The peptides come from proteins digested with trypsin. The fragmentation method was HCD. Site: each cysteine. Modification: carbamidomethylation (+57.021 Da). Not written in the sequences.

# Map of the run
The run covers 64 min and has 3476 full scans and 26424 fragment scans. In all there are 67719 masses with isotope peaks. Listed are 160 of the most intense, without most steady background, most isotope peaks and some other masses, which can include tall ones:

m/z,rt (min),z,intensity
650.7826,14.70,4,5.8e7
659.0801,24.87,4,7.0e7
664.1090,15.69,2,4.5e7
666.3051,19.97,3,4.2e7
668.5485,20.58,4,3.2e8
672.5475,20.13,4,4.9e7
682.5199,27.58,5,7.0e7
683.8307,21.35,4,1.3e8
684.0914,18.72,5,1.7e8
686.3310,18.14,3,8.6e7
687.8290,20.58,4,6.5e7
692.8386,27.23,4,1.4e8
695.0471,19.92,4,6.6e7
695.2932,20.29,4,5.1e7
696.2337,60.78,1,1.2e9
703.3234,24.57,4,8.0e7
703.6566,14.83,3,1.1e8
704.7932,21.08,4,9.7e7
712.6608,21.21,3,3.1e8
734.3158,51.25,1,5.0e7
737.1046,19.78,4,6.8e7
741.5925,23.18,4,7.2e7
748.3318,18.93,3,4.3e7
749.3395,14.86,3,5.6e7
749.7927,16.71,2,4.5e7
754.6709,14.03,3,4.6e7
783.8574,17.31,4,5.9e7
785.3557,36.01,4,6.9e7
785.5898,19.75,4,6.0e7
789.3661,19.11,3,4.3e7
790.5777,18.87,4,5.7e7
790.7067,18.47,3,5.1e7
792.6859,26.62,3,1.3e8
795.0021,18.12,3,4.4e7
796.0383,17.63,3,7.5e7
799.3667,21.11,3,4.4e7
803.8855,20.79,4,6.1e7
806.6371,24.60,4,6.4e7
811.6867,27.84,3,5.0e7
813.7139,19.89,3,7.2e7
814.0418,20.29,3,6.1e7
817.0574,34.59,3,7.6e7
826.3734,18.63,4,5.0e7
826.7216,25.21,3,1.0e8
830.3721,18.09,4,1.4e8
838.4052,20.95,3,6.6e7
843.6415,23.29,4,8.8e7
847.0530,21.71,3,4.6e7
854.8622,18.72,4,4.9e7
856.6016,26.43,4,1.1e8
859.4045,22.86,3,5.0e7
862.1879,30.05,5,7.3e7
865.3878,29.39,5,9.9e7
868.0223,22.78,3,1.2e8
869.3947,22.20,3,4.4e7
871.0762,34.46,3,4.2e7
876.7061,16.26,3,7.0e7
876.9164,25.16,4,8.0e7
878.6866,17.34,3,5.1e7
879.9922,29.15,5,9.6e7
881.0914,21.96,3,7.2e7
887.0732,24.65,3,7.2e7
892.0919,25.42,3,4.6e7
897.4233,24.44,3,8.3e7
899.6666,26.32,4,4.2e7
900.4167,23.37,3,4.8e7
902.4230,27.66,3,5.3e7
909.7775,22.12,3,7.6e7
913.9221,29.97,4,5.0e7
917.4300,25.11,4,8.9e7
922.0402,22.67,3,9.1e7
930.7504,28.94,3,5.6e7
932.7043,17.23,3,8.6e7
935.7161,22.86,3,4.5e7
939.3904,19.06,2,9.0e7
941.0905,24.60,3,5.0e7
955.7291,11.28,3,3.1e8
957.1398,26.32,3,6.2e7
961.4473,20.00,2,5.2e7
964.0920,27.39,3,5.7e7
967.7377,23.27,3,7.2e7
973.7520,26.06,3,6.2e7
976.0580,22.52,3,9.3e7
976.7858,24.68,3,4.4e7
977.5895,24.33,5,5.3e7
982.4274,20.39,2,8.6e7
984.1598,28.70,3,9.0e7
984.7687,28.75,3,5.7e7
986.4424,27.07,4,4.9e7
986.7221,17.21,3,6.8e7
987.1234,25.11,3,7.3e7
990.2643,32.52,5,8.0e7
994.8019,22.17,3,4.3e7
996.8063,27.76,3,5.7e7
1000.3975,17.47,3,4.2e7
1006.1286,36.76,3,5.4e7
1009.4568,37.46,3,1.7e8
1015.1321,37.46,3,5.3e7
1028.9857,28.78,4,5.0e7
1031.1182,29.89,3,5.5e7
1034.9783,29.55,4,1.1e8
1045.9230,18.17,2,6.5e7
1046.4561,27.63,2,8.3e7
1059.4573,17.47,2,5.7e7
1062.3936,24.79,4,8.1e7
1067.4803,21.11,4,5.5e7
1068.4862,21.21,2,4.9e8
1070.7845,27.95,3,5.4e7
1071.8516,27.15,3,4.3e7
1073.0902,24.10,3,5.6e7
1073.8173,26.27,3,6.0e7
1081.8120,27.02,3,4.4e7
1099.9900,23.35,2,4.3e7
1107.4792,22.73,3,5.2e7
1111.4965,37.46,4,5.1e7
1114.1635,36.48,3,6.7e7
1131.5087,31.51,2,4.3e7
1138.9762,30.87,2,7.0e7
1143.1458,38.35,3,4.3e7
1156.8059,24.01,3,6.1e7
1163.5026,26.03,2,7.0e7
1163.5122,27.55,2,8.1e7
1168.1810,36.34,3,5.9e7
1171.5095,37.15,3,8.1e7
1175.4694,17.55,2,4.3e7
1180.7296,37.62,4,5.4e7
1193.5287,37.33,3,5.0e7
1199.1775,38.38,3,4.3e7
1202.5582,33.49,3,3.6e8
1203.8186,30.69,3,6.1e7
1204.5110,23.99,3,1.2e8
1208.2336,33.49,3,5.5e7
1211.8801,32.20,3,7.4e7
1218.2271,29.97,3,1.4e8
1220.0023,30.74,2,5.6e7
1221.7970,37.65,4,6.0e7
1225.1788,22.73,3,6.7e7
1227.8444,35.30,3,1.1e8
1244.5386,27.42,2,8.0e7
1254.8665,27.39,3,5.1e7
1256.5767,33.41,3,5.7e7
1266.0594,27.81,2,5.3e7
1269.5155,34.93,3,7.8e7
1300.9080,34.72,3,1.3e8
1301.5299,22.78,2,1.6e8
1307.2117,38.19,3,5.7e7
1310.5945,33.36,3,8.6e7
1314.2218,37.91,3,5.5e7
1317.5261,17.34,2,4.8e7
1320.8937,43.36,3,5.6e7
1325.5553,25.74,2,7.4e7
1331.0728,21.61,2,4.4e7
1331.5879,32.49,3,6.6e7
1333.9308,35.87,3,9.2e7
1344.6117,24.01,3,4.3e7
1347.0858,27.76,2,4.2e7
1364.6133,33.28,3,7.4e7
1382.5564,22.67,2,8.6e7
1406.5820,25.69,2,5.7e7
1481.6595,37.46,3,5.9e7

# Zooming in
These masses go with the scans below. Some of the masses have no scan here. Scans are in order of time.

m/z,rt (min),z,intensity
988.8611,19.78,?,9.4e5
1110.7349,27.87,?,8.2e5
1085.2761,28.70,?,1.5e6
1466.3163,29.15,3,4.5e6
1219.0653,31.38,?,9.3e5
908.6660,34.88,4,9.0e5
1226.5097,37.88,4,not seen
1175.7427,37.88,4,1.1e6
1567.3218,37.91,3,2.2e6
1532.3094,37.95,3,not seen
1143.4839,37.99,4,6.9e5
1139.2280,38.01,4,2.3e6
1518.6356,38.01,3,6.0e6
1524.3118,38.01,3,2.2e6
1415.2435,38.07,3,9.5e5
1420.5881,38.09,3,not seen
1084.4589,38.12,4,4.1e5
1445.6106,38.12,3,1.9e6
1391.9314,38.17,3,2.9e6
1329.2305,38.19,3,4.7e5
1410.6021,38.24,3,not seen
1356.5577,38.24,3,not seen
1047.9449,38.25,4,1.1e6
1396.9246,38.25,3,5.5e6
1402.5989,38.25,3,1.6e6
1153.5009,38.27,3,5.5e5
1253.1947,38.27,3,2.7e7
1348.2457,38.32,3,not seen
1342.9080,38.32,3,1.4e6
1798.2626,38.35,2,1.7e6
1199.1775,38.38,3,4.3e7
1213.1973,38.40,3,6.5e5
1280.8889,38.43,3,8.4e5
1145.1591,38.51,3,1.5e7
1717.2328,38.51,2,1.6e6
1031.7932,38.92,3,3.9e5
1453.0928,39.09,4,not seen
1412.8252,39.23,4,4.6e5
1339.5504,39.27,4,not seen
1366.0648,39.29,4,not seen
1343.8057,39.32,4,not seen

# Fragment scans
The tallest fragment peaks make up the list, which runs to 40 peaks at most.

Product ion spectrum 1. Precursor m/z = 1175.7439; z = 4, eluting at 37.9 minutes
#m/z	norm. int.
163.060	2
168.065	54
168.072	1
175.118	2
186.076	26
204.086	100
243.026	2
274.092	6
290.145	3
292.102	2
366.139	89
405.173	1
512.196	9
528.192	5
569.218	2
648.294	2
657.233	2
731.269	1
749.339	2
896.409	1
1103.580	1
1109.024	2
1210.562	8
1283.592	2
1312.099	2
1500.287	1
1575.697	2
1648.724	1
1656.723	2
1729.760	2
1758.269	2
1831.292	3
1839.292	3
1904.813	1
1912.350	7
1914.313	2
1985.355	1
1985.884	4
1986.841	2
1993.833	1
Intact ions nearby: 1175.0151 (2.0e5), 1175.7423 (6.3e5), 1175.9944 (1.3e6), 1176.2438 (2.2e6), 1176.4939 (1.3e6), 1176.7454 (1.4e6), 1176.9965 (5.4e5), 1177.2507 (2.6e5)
Peak assignments: 175.118 [y1 +R], 290.145 [y2 +D], 405.173 [y3 +D], 648.294 [y6 +GSV], 749.339 [y7 +T], 896.409 [y8 +F], 168.065 [ox HexNAc-2H2O], 186.076 [ox HexNAc-H2O], 204.086 [ox HexNAc], 366.139 [ox HexHexNAc], 512.196 [ox HexHexNAcFuc], 528.192 [ox Hex2HexNAc], 1109.024 [Y0 2+], 1210.562 [Y1 2+], 1283.592 [Y1+Fuc 2+], 1312.099 [Y2 2+]
Candidates:
1. SLGSGGSVSQLFSNFTGSVDDR carrying about 2483 Da of N-glycan of unsettled composition 0.90

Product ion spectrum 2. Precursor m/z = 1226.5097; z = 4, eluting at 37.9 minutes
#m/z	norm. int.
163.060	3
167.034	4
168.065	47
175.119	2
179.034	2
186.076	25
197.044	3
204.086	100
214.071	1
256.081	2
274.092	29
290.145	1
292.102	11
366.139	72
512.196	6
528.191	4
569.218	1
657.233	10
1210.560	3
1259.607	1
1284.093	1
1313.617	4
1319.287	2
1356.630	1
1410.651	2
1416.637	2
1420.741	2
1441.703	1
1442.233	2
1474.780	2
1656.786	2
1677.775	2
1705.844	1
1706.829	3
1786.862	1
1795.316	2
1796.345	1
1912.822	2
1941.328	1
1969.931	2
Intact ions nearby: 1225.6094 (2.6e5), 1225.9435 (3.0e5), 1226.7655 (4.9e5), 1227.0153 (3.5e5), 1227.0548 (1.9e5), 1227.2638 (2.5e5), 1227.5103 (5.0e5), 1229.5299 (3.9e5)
Peak assignments: no ion series assigned
Candidates: unassigned

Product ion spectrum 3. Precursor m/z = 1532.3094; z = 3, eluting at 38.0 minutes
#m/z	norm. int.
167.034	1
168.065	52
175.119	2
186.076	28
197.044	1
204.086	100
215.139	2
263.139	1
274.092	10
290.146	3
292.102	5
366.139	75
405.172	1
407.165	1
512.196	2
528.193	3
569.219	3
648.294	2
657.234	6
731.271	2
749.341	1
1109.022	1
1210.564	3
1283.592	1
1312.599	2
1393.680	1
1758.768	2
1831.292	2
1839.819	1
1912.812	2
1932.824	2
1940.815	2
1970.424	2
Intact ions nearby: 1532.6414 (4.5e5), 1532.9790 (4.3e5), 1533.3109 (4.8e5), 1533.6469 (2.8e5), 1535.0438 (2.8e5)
Peak assignments: 175.119 [y1 +R], 290.146 [y2 +D], 405.172 [y3 +D], 648.294 [y6 +GSV], 749.341 [y7 +T], 168.065 [ox HexNAc-2H2O], 186.076 [ox HexNAc-H2O], 204.086 [ox HexNAc], 366.139 [ox HexHexNAc], 512.196 [ox HexHexNAcFuc], 528.193 [ox Hex2HexNAc], 1109.022 [Y0 2+], 1210.564 [Y1 2+], 1283.592 [Y1+Fuc 2+]
Candidates:
1. SLGSGGSVSQLFSNFTGSVDDR, glycosylated (about 2378 Da of glycan, composition uncertain) 0.90

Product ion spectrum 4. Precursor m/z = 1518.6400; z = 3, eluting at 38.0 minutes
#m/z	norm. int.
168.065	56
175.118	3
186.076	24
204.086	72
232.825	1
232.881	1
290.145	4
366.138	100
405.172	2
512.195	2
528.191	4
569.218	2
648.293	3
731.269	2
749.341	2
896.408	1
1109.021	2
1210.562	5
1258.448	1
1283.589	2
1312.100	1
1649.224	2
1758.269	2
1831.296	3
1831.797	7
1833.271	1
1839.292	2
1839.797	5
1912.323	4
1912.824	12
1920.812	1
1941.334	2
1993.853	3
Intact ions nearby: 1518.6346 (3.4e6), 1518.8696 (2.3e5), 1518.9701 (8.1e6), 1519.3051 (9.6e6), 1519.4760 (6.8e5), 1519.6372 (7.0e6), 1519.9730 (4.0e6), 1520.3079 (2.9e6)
Peak assignments: 175.118 [y1 +R], 290.145 [y2 +D], 405.172 [y3 +D], 648.293 [y6 +GSV], 749.341 [y7 +T], 896.408 [y8 +F], 168.065 [ox HexNAc-2H2O], 186.076 [ox HexNAc-H2O], 204.086 [ox HexNAc], 366.138 [ox HexHexNAc], 512.195 [ox HexHexNAcFuc], 528.191 [ox Hex2HexNAc], 1109.021 [Y0 2+], 1210.562 [Y1 2+], 1283.589 [Y1+Fuc 2+], 1312.100 [Y2 2+]
Candidates:
1. SLGSGGSVSQLFSN(+2336.85)FTGSVDDR 0.90

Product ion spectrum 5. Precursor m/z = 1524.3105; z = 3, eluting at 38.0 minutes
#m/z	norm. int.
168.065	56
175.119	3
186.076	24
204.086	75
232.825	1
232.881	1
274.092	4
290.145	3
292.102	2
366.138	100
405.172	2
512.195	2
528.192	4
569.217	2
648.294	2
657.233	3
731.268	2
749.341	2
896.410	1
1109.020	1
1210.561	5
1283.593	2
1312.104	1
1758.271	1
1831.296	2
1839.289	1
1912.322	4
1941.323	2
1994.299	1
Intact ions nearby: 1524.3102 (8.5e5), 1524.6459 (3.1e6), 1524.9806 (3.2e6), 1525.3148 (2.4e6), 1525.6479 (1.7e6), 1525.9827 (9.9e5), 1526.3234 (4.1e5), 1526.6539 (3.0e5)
Peak assignments: 175.119 [y1 +R], 290.145 [y2 +D], 405.172 [y3 +D], 648.294 [y6 +GSV], 749.341 [y7 +T], 896.410 [y8 +F], 168.065 [ox HexNAc-2H2O], 186.076 [ox HexNAc-H2O], 204.086 [ox HexNAc], 366.138 [ox HexHexNAc], 528.192 [ox Hex2HexNAc], 1109.020 [Y0 2+], 1210.561 [Y1 2+], 1312.104 [Y2 2+]
Candidates:
1. SLGSGGSVSQLFSNFTGSVDDR carrying about 2353 Da of N-glycan of unsettled composition, taking the precursor as the M+1 isotope peak 0.90

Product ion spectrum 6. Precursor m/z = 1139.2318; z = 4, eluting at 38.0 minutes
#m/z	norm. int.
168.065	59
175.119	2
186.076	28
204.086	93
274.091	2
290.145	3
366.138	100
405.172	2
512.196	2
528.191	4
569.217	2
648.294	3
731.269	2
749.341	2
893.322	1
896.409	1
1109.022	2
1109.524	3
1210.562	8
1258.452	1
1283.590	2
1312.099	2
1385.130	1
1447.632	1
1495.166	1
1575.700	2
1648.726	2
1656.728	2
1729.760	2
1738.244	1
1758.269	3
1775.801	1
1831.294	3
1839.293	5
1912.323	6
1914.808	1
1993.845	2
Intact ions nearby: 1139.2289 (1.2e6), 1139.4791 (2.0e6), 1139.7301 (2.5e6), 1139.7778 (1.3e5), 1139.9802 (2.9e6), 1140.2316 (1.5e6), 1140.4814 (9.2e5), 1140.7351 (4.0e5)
Peak assignments: 175.119 [y1 +R], 290.145 [y2 +D], 405.172 [y3 +D], 648.294 [y6 +GSV], 749.341 [y7 +T], 896.409 [y8 +F], 168.065 [ox HexNAc-2H2O], 186.076 [ox HexNAc-H2O], 204.086 [ox HexNAc], 366.138 [ox HexHexNAc], 512.196 [ox HexHexNAcFuc], 528.191 [ox Hex2HexNAc], 1109.022 [Y0 2+], 1210.562 [Y1 2+], 1283.590 [Y1+Fuc 2+], 1312.099 [Y2 2+], 1385.130 [Y2+Fuc 2+], 1109.524 [Y0 2+ isotope]
Candidates:
1. SLGSGGSVSQLFSN(+2336.85)FTGSVDDR 0.90

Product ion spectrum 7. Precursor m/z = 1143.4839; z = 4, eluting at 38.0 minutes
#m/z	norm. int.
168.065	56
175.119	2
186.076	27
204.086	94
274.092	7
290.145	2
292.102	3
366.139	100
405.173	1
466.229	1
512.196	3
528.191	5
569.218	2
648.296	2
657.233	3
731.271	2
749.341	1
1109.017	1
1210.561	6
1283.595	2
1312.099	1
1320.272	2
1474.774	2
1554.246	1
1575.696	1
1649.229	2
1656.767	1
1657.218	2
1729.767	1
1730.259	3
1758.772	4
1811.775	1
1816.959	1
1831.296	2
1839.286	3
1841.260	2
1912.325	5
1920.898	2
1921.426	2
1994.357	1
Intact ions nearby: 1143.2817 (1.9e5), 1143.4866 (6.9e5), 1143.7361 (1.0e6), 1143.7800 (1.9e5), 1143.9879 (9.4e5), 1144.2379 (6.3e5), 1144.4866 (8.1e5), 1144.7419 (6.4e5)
Peak assignments: 175.119 [y1 +R], 290.145 [y2 +D], 405.173 [y3 +D], 648.296 [y6 +GSV], 749.341 [y7 +T], 168.065 [ox HexNAc-2H2O], 186.076 [ox HexNAc-H2O], 204.086 [ox HexNAc], 366.139 [ox HexHexNAc], 528.191 [ox Hex2HexNAc], 1109.017 [Y0 2+], 1210.561 [Y1 2+], 1312.099 [Y2 2+]
Candidates:
1. SLGSGGSVSQLFSNFTGSVDDR carrying about 2353 Da of N-glycan of unsettled composition, taking the precursor as the M+1 isotope peak 0.90

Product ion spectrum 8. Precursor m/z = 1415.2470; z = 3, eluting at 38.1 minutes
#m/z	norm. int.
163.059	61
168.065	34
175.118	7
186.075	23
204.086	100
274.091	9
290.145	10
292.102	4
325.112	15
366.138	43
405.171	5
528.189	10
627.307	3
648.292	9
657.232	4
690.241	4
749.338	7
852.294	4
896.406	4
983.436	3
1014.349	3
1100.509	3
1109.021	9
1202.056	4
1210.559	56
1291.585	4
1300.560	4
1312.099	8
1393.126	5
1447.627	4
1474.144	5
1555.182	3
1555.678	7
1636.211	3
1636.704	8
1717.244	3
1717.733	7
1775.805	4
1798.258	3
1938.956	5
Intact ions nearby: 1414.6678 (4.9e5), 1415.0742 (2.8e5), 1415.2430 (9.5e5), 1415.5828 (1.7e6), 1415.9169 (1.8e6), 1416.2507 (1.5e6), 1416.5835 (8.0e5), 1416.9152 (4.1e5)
Peak assignments: 175.118 [y1 +R], 290.145 [y2 +D], 405.171 [y3 +D], 648.292 [y6 +GSV], 749.338 [y7 +T], 896.406 [y8 +F], 627.307 [b8-H2O], 168.065 [ox HexNAc-2H2O], 186.075 [ox HexNAc-H2O], 204.086 [ox HexNAc], 366.138 [ox HexHexNAc], 528.189 [ox Hex2HexNAc], 1109.021 [Y0 2+], 1210.559 [Y1 2+], 1312.099 [Y2 2+], 1393.126 [Y3 2+], 1474.144 [Y4 2+], 1555.182 [Y5 2+], 1555.678 [Y5 2+ isotope]
Candidates:
1. SLGSGGSVSQLFSNFTGSVDDR, glycosylated (about 2027 Da of glycan, composition uncertain) 0.90

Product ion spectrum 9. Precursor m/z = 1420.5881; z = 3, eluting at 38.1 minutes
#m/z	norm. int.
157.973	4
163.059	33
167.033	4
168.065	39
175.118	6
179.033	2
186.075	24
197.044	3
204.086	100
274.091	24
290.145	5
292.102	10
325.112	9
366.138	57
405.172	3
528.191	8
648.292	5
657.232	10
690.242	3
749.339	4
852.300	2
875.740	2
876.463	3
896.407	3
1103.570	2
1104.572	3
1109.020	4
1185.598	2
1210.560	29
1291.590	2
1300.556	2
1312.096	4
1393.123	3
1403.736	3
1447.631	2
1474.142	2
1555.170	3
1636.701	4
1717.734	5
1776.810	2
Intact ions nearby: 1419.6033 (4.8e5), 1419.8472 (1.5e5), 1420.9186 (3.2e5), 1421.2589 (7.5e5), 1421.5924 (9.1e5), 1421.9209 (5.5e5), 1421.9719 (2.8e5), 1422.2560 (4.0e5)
Peak assignments: 175.118 [y1 +R], 290.145 [y2 +D], 405.172 [y3 +D], 648.292 [y6 +GSV], 749.339 [y7 +T], 896.407 [y8 +F], 168.065 [ox HexNAc-2H2O], 186.075 [ox HexNAc-H2O], 204.086 [ox HexNAc], 274.091 [ox NeuAc-H2O], 292.102 [ox NeuAc], 366.138 [ox HexHexNAc], 528.191 [ox Hex2HexNAc], 657.232 [ox HexHexNAcNeuAc], 1109.020 [Y0 2+], 1210.560 [Y1 2+], 1312.096 [Y2 2+], 1393.123 [Y3 2+], 1474.142 [Y4 2+], 1555.170 [Y5 2+]
Candidates:
1. SLGSGGSVSQLFSNFTGSVDDR with an N-glycan of about 2043 Da, composition not settled 0.90

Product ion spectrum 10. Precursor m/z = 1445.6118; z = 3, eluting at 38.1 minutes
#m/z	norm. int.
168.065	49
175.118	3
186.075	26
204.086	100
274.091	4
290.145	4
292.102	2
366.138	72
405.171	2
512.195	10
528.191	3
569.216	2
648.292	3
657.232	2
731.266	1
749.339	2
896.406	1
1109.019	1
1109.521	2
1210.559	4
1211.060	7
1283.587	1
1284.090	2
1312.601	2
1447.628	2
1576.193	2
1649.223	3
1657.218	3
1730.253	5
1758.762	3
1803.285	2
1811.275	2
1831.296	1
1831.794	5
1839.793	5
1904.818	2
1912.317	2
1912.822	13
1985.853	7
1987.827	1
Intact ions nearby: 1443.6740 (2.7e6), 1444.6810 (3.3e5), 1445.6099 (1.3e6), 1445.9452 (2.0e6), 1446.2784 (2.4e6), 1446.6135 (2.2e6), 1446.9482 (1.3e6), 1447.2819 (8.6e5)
Peak assignments: 175.118 [y1 +R], 290.145 [y2 +D], 405.171 [y3 +D], 648.292 [y6 +GSV], 749.339 [y7 +T], 896.406 [y8 +F], 168.065 [ox HexNAc-2H2O], 186.075 [ox HexNAc-H2O], 204.086 [ox HexNAc], 366.138 [ox HexHexNAc], 512.195 [ox HexHexNAcFuc], 528.191 [ox Hex2HexNAc], 1109.019 [Y0 2+], 1210.559 [Y1 2+], 1283.587 [Y1+Fuc 2+], 1109.521 [Y0 2+ isotope], 1211.060 [Y1 2+ isotope], 1284.090 [Y1+Fuc 2+ isotope]
Candidates:
1. SLGSGGSVSQLFSNFTGSVDDR plus an N-glycan near 2118 Da; its composition is open 0.90

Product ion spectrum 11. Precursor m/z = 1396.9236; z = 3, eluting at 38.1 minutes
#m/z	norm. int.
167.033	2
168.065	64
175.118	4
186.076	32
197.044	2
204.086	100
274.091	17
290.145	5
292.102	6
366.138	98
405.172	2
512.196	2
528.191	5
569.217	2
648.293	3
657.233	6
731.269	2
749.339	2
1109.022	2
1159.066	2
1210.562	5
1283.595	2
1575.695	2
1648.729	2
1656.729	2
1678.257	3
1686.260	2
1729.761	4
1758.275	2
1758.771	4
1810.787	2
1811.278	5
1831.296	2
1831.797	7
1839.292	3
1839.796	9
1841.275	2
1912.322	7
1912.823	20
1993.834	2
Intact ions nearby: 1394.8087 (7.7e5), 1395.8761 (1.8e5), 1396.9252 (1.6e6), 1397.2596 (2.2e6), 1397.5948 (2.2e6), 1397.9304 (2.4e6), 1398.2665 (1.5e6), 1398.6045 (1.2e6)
Peak assignments: 175.118 [y1 +R], 290.145 [y2 +D], 405.172 [y3 +D], 648.293 [y6 +GSV], 749.339 [y7 +T], 168.065 [ox HexNAc-2H2O], 186.076 [ox HexNAc-H2O], 204.086 [ox HexNAc], 366.138 [ox HexHexNAc], 512.196 [ox HexHexNAcFuc], 528.191 [ox Hex2HexNAc], 1109.022 [Y0 2+], 1210.562 [Y1 2+], 1283.595 [Y1+Fuc 2+]
Candidates:
1. SLGSGGSVSQLFSNFTGSVDDR plus an N-glycan near 1972 Da; its composition is open 0.90

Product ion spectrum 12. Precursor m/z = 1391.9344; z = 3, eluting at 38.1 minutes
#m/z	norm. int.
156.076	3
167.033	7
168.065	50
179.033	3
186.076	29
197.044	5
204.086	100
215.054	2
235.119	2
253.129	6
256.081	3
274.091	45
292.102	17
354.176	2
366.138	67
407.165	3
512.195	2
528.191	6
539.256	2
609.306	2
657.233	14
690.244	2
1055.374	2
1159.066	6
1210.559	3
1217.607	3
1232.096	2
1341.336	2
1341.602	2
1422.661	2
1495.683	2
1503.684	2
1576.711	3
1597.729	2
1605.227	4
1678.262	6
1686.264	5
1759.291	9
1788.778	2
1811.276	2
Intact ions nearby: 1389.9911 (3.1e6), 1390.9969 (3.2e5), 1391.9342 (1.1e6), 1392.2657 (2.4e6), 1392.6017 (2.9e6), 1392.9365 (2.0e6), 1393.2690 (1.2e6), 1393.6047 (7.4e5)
Peak assignments: no ion series assigned
Candidates: unknown

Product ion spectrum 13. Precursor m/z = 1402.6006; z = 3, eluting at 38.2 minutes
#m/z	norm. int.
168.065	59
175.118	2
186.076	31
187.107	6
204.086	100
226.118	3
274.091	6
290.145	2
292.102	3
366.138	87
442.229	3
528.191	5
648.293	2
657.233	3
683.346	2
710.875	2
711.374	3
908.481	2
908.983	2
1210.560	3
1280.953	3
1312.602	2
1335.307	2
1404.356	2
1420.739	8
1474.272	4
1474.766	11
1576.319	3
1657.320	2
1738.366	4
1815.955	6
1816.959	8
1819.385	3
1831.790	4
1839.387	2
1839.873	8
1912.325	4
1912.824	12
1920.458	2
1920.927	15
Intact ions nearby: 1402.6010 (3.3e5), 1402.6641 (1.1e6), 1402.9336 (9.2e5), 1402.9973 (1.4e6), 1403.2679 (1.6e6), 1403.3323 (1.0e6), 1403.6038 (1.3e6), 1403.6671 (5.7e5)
Peak assignments: no ion series assigned
Candidates: no reliable match

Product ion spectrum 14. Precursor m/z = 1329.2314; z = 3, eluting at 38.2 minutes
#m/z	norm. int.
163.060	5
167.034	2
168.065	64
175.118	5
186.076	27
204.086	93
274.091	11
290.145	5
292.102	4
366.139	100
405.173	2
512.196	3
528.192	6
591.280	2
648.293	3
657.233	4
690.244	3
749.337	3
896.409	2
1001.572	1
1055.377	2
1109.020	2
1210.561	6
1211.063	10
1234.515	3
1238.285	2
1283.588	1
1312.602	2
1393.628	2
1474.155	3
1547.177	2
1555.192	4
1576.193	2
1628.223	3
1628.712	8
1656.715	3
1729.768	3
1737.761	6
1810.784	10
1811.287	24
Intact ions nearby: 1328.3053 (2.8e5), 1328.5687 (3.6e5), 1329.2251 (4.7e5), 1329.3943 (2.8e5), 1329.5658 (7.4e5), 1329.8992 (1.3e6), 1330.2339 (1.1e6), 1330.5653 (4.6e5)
Peak assignments: 175.118 [y1 +R], 290.145 [y2 +D], 405.173 [y3 +D], 648.293 [y6 +GSV], 749.337 [y7 +T], 896.409 [y8 +F], 168.065 [ox HexNAc-2H2O], 186.076 [ox HexNAc-H2O], 204.086 [ox HexNAc], 366.139 [ox HexHexNAc], 512.196 [ox HexHexNAcFuc], 528.192 [ox Hex2HexNAc], 1109.020 [Y0 2+], 1210.561 [Y1 2+], 1283.588 [Y1+Fuc 2+], 1474.155 [Y4 2+], 1555.192 [Y5 2+], 1211.063 [Y1 2+ isotope]
Candidates:
1. SLGSGGSVSQLFSNFTGSVDDR with an N-glycan of about 1769 Da, composition not settled 0.90

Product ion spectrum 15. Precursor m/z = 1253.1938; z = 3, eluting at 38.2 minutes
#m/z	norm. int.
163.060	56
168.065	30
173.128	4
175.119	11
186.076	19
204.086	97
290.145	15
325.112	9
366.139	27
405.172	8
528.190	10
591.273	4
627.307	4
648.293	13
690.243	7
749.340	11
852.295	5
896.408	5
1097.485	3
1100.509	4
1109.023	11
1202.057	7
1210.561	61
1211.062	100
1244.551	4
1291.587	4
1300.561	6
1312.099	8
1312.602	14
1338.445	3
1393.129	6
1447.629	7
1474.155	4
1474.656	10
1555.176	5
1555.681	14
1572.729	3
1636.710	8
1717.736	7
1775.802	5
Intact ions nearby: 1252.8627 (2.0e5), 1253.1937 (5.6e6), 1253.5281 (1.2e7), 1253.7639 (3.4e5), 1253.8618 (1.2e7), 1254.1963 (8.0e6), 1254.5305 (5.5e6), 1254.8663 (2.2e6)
Peak assignments: 175.119 [y1 +R], 290.145 [y2 +D], 405.172 [y3 +D], 591.273 [y5 +SV], 648.293 [y6 +G], 749.340 [y7 +T], 896.408 [y8 +F], 1097.485 [y10 +SN], 1244.551 [y11 +F], 1572.729 [y14 +SQL], 627.307 [b8-H2O], 173.128 [a2], 168.065 [ox HexNAc-2H2O], 186.076 [ox HexNAc-H2O], 204.086 [ox HexNAc], 366.139 [ox HexHexNAc], 528.190 [ox Hex2HexNAc], 1109.023 [Y0 2+], 1210.561 [Y1 2+], 1312.099 [Y2 2+], 1393.129 [Y3 2+], 1474.155 [Y4 2+], 1555.176 [Y5 2+], 1211.062 [Y1 2+ isotope], 1312.602 [Y2 2+ isotope], 1474.656 [Y4 2+ isotope], 1555.681 [Y5 2+ isotope]
Candidates:
1. SLGSGGSVSQLFSN(+1540.53)FTGSVDDR 0.90

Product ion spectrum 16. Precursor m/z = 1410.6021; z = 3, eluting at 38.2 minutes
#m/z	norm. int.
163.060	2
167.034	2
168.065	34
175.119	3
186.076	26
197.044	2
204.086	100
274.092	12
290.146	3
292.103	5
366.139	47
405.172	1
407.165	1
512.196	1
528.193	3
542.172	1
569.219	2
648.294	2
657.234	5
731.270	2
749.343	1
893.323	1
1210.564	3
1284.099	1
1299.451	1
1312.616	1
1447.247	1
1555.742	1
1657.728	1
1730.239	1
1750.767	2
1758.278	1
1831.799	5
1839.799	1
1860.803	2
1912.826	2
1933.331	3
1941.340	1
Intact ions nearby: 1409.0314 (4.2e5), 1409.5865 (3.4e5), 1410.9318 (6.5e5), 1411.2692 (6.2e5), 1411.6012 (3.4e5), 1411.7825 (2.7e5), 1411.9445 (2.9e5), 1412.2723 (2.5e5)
Peak assignments: no ion series assigned
Candidates: unidentified

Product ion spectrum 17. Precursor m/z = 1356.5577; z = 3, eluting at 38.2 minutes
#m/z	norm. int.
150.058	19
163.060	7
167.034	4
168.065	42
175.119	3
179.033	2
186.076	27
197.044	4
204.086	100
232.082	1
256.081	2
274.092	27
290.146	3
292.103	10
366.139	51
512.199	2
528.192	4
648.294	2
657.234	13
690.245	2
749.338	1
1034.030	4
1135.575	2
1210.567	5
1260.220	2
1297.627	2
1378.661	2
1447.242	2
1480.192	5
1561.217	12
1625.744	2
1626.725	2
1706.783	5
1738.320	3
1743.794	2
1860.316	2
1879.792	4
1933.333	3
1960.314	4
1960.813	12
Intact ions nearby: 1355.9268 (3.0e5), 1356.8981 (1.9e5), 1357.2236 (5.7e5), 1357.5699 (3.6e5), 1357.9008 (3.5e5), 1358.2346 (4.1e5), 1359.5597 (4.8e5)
Peak assignments: no ion series assigned
Candidates: unassigned

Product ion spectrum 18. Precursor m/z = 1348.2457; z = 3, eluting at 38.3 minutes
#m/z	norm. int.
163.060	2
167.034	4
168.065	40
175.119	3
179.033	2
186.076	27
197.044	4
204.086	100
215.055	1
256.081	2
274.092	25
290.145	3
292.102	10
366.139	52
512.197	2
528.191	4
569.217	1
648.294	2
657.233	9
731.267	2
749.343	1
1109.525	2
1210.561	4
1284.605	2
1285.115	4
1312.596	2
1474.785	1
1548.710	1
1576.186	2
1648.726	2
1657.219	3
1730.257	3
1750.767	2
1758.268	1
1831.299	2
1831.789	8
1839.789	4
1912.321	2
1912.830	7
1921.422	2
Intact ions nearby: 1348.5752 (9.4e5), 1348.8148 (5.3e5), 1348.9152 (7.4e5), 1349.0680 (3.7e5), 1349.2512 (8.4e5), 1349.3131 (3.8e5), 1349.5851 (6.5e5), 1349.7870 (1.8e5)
Peak assignments: no ion series assigned
Candidates: unknown

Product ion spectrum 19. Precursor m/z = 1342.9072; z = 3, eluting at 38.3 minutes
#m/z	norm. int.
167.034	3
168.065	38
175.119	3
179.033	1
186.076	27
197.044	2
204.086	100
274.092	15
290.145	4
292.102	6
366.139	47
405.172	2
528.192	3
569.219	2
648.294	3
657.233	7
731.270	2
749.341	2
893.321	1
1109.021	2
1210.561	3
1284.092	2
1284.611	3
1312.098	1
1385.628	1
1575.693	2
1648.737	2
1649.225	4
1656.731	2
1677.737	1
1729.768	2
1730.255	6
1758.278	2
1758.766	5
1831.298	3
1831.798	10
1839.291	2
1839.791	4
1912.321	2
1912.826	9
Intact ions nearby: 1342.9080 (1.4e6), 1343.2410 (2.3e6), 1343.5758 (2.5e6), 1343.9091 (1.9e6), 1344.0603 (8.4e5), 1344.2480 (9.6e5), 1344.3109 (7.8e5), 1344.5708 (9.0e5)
Peak assignments: 175.119 [y1 +R], 290.145 [y2 +D], 405.172 [y3 +D], 648.294 [y6 +GSV], 749.341 [y7 +T], 168.065 [ox HexNAc-2H2O], 186.076 [ox HexNAc-H2O], 204.086 [ox HexNAc], 366.139 [ox HexHexNAc], 528.192 [ox Hex2HexNAc], 1109.021 [Y0 2+], 1210.561 [Y1 2+], 1312.098 [Y2 2+]
Candidates:
1. SLGSGGSVSQLFSNFTGSVDDR, glycosylated (about 1810 Da of glycan, composition uncertain) 0.90

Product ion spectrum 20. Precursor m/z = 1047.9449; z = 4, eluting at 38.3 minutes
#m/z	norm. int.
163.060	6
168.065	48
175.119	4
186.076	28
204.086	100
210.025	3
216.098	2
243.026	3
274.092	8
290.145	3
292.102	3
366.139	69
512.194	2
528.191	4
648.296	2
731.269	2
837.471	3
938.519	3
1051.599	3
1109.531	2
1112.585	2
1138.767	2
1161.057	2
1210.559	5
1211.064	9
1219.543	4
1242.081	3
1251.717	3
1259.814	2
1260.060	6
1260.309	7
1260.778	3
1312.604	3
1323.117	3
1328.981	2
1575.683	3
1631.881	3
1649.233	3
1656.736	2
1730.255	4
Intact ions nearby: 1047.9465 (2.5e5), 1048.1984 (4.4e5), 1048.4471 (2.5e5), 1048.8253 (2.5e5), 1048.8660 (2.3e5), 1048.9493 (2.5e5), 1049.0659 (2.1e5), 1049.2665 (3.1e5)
Peak assignments: no ion series assigned
Candidates: no confident match

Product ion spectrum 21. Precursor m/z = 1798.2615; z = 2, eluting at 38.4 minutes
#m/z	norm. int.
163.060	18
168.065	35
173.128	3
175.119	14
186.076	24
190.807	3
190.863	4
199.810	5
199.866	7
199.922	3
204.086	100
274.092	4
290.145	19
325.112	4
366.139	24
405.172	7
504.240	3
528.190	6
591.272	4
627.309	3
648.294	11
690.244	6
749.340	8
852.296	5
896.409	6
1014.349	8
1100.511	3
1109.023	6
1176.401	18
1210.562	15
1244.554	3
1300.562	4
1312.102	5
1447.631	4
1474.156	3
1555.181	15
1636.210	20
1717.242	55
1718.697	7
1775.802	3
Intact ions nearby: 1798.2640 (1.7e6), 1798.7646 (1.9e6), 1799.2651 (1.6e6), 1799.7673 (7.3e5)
Peak assignments: 175.119 [y1 +R], 290.145 [y2 +D], 405.172 [y3 +D], 504.240 [y4 +V], 591.272 [y5 +S], 648.294 [y6 +G], 749.340 [y7 +T], 896.409 [y8 +F], 1244.554 [y11 +FSN], 627.309 [b8-H2O], 173.128 [a2], 168.065 [ox HexNAc-2H2O], 186.076 [ox HexNAc-H2O], 204.086 [ox HexNAc], 366.139 [ox HexHexNAc], 528.190 [ox Hex2HexNAc], 1109.023 [Y0 2+], 1210.562 [Y1 2+], 1312.102 [Y2 2+], 1474.156 [Y4 2+], 1555.181 [Y5 2+]
Candidates:
1. SLGSGGSVSQLFSNFTGSVDDR plus an N-glycan near 1378 Da; its composition is open 0.90

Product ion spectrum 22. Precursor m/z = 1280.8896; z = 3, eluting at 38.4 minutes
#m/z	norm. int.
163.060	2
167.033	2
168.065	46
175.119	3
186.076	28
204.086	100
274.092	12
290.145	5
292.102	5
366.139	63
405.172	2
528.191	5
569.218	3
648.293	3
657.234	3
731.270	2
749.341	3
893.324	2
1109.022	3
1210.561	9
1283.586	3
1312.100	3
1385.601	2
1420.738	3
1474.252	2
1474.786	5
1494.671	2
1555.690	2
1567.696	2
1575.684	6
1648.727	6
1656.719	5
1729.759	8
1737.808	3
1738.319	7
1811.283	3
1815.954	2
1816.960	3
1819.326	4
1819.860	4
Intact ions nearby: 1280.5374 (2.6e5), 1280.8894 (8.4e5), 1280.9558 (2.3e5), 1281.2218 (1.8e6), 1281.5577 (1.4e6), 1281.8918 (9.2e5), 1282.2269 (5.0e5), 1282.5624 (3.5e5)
Peak assignments: 175.119 [y1 +R], 290.145 [y2 +D], 405.172 [y3 +D], 648.293 [y6 +GSV], 749.341 [y7 +T], 1555.690 [y14-NH3], 168.065 [ox HexNAc-2H2O], 186.076 [ox HexNAc-H2O], 204.086 [ox HexNAc], 366.139 [ox HexHexNAc], 528.191 [ox Hex2HexNAc], 1109.022 [Y0 2+], 1210.561 [Y1 2+], 1312.100 [Y2 2+]
Candidates:
1. SLGSGGSVSQLFSNFTGSVDDR plus an N-glycan near 1623 Da; its composition is open, taking the precursor as the M+1 isotope peak 0.90

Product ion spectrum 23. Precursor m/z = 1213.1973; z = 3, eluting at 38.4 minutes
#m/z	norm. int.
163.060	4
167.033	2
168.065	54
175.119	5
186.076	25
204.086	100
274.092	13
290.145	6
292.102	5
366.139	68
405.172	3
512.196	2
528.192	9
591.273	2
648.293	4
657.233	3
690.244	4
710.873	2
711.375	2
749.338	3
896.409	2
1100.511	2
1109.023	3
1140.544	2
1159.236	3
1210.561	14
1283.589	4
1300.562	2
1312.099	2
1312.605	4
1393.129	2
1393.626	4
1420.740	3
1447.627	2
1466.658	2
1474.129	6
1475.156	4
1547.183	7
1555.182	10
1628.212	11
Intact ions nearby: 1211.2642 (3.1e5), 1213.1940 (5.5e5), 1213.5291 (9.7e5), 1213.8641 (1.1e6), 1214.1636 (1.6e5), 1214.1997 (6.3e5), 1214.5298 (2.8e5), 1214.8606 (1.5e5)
Peak assignments: 175.119 [y1 +R], 290.145 [y2 +D], 405.172 [y3 +D], 591.273 [y5 +SV], 648.293 [y6 +G], 749.338 [y7 +T], 896.409 [y8 +F], 168.065 [ox HexNAc-2H2O], 186.076 [ox HexNAc-H2O], 204.086 [ox HexNAc], 366.139 [ox HexHexNAc], 528.192 [ox Hex2HexNAc], 1109.023 [Y0 2+], 1210.561 [Y1 2+], 1312.099 [Y2 2+], 1393.129 [Y3 2+], 1555.182 [Y5 2+], 1312.605 [Y2 2+ isotope], 1393.626 [Y3 2+ isotope]
Candidates:
1. SLGSGGSVSQLFSNFTGSVDDR, glycosylated (about 1420 Da of glycan, composition uncertain), taking the precursor as the M+1 isotope peak 0.90

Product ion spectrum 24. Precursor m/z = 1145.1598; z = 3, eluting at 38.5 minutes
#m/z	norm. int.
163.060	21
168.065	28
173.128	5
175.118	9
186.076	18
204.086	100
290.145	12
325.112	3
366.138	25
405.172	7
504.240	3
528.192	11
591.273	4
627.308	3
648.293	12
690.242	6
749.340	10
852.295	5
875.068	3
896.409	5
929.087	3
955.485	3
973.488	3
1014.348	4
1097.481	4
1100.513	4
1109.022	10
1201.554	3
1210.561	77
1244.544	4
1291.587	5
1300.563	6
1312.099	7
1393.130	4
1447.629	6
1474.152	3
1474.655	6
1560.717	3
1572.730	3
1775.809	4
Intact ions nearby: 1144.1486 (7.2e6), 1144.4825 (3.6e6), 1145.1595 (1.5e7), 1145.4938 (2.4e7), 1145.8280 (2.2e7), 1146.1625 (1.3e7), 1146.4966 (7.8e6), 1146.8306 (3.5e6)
Peak assignments: 175.118 [y1 +R], 290.145 [y2 +D], 405.172 [y3 +D], 504.240 [y4 +V], 591.273 [y5 +S], 648.293 [y6 +G], 749.340 [y7 +T], 896.409 [y8 +F], 1097.481 [y10 +SN], 1244.544 [y11 +F], 1572.730 [y14 +SQL], 973.488 [b11], 627.308 [b8-H2O], 955.485 [b11-H2O], 173.128 [a2], 168.065 [ox HexNAc-2H2O], 186.076 [ox HexNAc-H2O], 204.086 [ox HexNAc], 366.138 [ox HexHexNAc], 528.192 [ox Hex2HexNAc], 875.068 [Y2 3+], 929.087 [Y3 3+], 1109.022 [Y0 2+], 1210.561 [Y1 2+], 1312.099 [Y2 2+], 1393.130 [Y3 2+], 1474.152 [Y4 2+], 1474.655 [Y4 2+ isotope]
Candidates:
1. SLGSGGSVSQLFSN(+1216.42)FTGSVDDR 0.90

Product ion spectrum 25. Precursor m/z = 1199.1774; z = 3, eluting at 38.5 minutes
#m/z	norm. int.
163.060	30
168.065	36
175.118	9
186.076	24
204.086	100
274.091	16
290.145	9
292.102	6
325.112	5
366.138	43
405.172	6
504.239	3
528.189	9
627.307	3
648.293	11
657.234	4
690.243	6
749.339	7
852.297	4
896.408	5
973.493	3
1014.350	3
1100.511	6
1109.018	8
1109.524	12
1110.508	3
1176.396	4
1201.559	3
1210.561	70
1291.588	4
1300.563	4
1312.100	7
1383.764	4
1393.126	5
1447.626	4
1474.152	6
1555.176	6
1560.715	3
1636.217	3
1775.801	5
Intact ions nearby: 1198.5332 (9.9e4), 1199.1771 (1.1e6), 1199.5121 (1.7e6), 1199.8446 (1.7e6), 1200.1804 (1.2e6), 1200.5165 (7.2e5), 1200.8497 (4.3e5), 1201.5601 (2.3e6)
Peak assignments: 175.118 [y1 +R], 290.145 [y2 +D], 405.172 [y3 +D], 504.239 [y4 +V], 648.293 [y6 +GS], 749.339 [y7 +T], 896.408 [y8 +F], 973.493 [b11], 627.307 [b8-H2O], 168.065 [ox HexNAc-2H2O], 186.076 [ox HexNAc-H2O], 204.086 [ox HexNAc], 366.138 [ox HexHexNAc], 528.189 [ox Hex2HexNAc], 1109.018 [Y0 2+], 1210.561 [Y1 2+], 1312.100 [Y2 2+], 1393.126 [Y3 2+], 1474.152 [Y4 2+], 1555.176 [Y5 2+], 1109.524 [Y0 2+ isotope]
Candidates:
1. SLGSGGSVSQLFSNFTGSVDDR, glycosylated (about 1378 Da of glycan, composition uncertain) 0.90

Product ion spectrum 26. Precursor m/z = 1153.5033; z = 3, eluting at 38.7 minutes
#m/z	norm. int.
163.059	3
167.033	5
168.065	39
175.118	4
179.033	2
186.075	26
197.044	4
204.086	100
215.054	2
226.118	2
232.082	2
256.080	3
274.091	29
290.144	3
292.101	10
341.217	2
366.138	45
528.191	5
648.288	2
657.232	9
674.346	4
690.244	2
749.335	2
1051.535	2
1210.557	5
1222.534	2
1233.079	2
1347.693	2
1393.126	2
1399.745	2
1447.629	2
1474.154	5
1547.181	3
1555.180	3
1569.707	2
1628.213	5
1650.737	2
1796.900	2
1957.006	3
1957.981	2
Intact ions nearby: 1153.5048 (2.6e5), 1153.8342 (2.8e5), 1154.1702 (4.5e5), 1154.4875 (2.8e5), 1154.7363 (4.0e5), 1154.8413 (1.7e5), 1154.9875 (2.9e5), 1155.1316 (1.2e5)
Peak assignments: no ion series assigned
Candidates: unidentified

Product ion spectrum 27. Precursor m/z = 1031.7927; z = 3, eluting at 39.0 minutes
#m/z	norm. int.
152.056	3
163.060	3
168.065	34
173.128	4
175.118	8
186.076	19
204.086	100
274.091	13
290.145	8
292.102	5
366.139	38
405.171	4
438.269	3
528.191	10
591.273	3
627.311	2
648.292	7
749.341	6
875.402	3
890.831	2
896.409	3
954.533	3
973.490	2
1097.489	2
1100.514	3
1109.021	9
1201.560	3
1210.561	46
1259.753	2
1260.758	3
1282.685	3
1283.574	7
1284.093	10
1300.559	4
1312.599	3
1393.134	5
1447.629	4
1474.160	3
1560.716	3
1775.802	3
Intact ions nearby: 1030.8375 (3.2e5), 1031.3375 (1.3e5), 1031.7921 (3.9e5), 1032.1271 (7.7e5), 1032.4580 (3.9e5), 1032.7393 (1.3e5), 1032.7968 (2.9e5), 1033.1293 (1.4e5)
Peak assignments: 175.118 [y1 +R], 290.145 [y2 +D], 405.171 [y3 +D], 591.273 [y5 +SV], 648.292 [y6 +G], 749.341 [y7 +T], 896.409 [y8 +F], 1097.489 [y10 +SN], 973.490 [b11], 627.311 [b8-H2O], 173.128 [a2], 168.065 [ox HexNAc-2H2O], 186.076 [ox HexNAc-H2O], 204.086 [ox HexNAc], 366.139 [ox HexHexNAc], 528.191 [ox Hex2HexNAc], 1109.021 [Y0 2+], 1210.561 [Y1 2+], 1393.134 [Y3 2+], 1474.160 [Y4 2+]
Candidates:
1. SLGSGGSVSQLFSNFTGSVDDR plus an N-glycan near 876 Da; its composition is open 0.90

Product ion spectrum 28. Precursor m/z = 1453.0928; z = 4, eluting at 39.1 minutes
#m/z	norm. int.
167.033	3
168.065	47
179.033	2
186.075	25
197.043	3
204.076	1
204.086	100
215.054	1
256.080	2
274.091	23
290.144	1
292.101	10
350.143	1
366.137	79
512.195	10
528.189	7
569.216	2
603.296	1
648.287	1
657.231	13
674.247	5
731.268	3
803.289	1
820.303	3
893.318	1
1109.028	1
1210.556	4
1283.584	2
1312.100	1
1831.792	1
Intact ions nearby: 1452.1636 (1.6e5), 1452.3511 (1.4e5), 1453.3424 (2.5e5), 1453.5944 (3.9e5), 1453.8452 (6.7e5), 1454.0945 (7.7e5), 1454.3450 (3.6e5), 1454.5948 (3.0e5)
Peak assignments: no ion series assigned
Candidates: no peptide assigned

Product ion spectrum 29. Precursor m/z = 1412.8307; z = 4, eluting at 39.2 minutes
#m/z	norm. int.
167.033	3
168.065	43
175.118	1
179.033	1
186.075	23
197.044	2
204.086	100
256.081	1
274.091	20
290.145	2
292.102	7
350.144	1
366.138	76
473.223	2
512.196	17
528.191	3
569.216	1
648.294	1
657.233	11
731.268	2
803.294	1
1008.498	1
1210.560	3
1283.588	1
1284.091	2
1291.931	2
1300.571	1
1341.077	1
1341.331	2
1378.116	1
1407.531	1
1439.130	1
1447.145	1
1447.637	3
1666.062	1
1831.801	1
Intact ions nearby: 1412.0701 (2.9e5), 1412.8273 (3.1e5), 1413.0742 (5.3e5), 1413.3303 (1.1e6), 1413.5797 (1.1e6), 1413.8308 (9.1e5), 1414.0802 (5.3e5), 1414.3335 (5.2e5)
Peak assignments: no ion series assigned
Candidates: unidentified

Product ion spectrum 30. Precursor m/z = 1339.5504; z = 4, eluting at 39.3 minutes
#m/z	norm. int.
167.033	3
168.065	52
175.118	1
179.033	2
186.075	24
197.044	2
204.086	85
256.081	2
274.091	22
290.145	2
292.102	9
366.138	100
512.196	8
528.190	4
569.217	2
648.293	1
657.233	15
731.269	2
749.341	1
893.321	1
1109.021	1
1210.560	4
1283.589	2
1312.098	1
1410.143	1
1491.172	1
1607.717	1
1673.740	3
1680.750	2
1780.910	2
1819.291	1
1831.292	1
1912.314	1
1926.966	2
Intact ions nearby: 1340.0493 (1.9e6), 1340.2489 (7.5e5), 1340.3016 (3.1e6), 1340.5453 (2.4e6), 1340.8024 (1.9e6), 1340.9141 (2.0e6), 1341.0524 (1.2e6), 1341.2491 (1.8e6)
Peak assignments: no ion series assigned
Candidates: unidentified

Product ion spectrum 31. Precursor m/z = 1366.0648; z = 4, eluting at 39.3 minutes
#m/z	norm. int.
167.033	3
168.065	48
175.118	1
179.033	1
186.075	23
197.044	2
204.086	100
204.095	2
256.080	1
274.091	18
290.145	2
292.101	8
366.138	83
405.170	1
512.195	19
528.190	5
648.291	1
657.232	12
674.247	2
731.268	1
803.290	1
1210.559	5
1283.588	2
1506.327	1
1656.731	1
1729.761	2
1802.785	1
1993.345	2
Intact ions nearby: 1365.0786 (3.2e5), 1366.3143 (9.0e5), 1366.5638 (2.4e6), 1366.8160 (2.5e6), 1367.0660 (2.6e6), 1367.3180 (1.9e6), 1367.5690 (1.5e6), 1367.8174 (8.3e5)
Peak assignments: no ion series assigned
Candidates: unknown

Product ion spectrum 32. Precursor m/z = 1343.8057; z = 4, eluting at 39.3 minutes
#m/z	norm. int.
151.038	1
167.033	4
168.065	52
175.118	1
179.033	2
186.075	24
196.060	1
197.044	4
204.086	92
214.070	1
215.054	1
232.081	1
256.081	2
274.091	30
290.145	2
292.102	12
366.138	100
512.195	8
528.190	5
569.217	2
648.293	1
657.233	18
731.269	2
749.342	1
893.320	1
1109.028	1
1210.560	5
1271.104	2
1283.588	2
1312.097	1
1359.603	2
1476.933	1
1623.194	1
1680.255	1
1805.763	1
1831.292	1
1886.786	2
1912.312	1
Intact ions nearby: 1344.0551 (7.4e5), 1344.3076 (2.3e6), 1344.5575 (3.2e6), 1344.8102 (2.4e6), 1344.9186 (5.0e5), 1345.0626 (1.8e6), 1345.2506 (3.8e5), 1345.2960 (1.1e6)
Peak assignments: no ion series assigned
Candidates: unidentified

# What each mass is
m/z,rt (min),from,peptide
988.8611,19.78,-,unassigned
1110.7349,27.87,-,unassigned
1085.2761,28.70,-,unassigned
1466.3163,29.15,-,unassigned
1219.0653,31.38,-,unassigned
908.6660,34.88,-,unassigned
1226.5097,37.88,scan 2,unassigned
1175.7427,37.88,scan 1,SLGSGGSVSQLFSNFTGSVDDR plus an N-glycan near 2483 Da; its composition is open
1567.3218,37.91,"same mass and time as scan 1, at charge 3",SLGSGGSVSQLFSNFTGSVDDR plus an N-glycan near 2483 Da; its composition is open
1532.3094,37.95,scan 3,"SLGSGGSVSQLFSNFTGSVDDR, glycosylated (about 2378 Da of glycan, composition uncertain)"
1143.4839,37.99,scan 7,"SLGSGGSVSQLFSNFTGSVDDR plus an N-glycan near 2353 Da; its composition is open, taking the precursor as the M+1 isotope peak"
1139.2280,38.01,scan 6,SLGSGGSVSQLFSN(+2336.85)FTGSVDDR
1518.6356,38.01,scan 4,SLGSGGSVSQLFSN(+2336.85)FTGSVDDR
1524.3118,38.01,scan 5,"SLGSGGSVSQLFSNFTGSVDDR, glycosylated (about 2353 Da of glycan, composition uncertain), taking the precursor as the M+1 isotope peak"
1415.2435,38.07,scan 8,SLGSGGSVSQLFSNFTGSVDDR plus an N-glycan near 2027 Da; its composition is open
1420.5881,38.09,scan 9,SLGSGGSVSQLFSNFTGSVDDR plus an N-glycan near 2043 Da; its composition is open
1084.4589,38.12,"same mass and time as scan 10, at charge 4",SLGSGGSVSQLFSNFTGSVDDR plus an N-glycan near 2118 Da; its composition is open
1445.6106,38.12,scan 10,"SLGSGGSVSQLFSNFTGSVDDR, glycosylated (about 2118 Da of glycan, composition uncertain)"
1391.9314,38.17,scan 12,unassigned
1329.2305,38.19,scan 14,"SLGSGGSVSQLFSNFTGSVDDR, glycosylated (about 1769 Da of glycan, composition uncertain)"
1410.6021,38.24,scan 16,unassigned
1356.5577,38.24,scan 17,unassigned
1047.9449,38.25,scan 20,unassigned
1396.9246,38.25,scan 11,SLGSGGSVSQLFSNFTGSVDDR carrying about 1972 Da of N-glycan of unsettled composition
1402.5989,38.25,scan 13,unassigned
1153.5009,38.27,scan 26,unassigned
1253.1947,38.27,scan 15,SLGSGGSVSQLFSN(+1540.53)FTGSVDDR
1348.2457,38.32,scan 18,unassigned
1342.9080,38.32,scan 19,"SLGSGGSVSQLFSNFTGSVDDR, glycosylated (about 1810 Da of glycan, composition uncertain)"
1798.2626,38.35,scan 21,SLGSGGSVSQLFSNFTGSVDDR carrying about 1378 Da of N-glycan of unsettled composition
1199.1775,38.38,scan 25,"SLGSGGSVSQLFSNFTGSVDDR with an N-glycan of about 1378 Da, composition not settled"
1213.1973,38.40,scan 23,"SLGSGGSVSQLFSNFTGSVDDR carrying about 1420 Da of N-glycan of unsettled composition, taking the precursor as the M+1 isotope peak"
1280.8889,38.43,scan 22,"SLGSGGSVSQLFSNFTGSVDDR, glycosylated (about 1623 Da of glycan, composition uncertain), taking the precursor as the M+1 isotope peak"
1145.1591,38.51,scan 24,SLGSGGSVSQLFSN(+1216.42)FTGSVDDR
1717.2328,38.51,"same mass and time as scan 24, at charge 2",SLGSGGSVSQLFSN(+1216.42)FTGSVDDR
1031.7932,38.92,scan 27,SLGSGGSVSQLFSNFTGSVDDR plus an N-glycan near 876 Da; its composition is open
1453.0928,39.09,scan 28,unassigned
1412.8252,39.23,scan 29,unassigned
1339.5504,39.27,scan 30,unassigned
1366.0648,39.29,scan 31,unassigned
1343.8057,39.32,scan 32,unassigned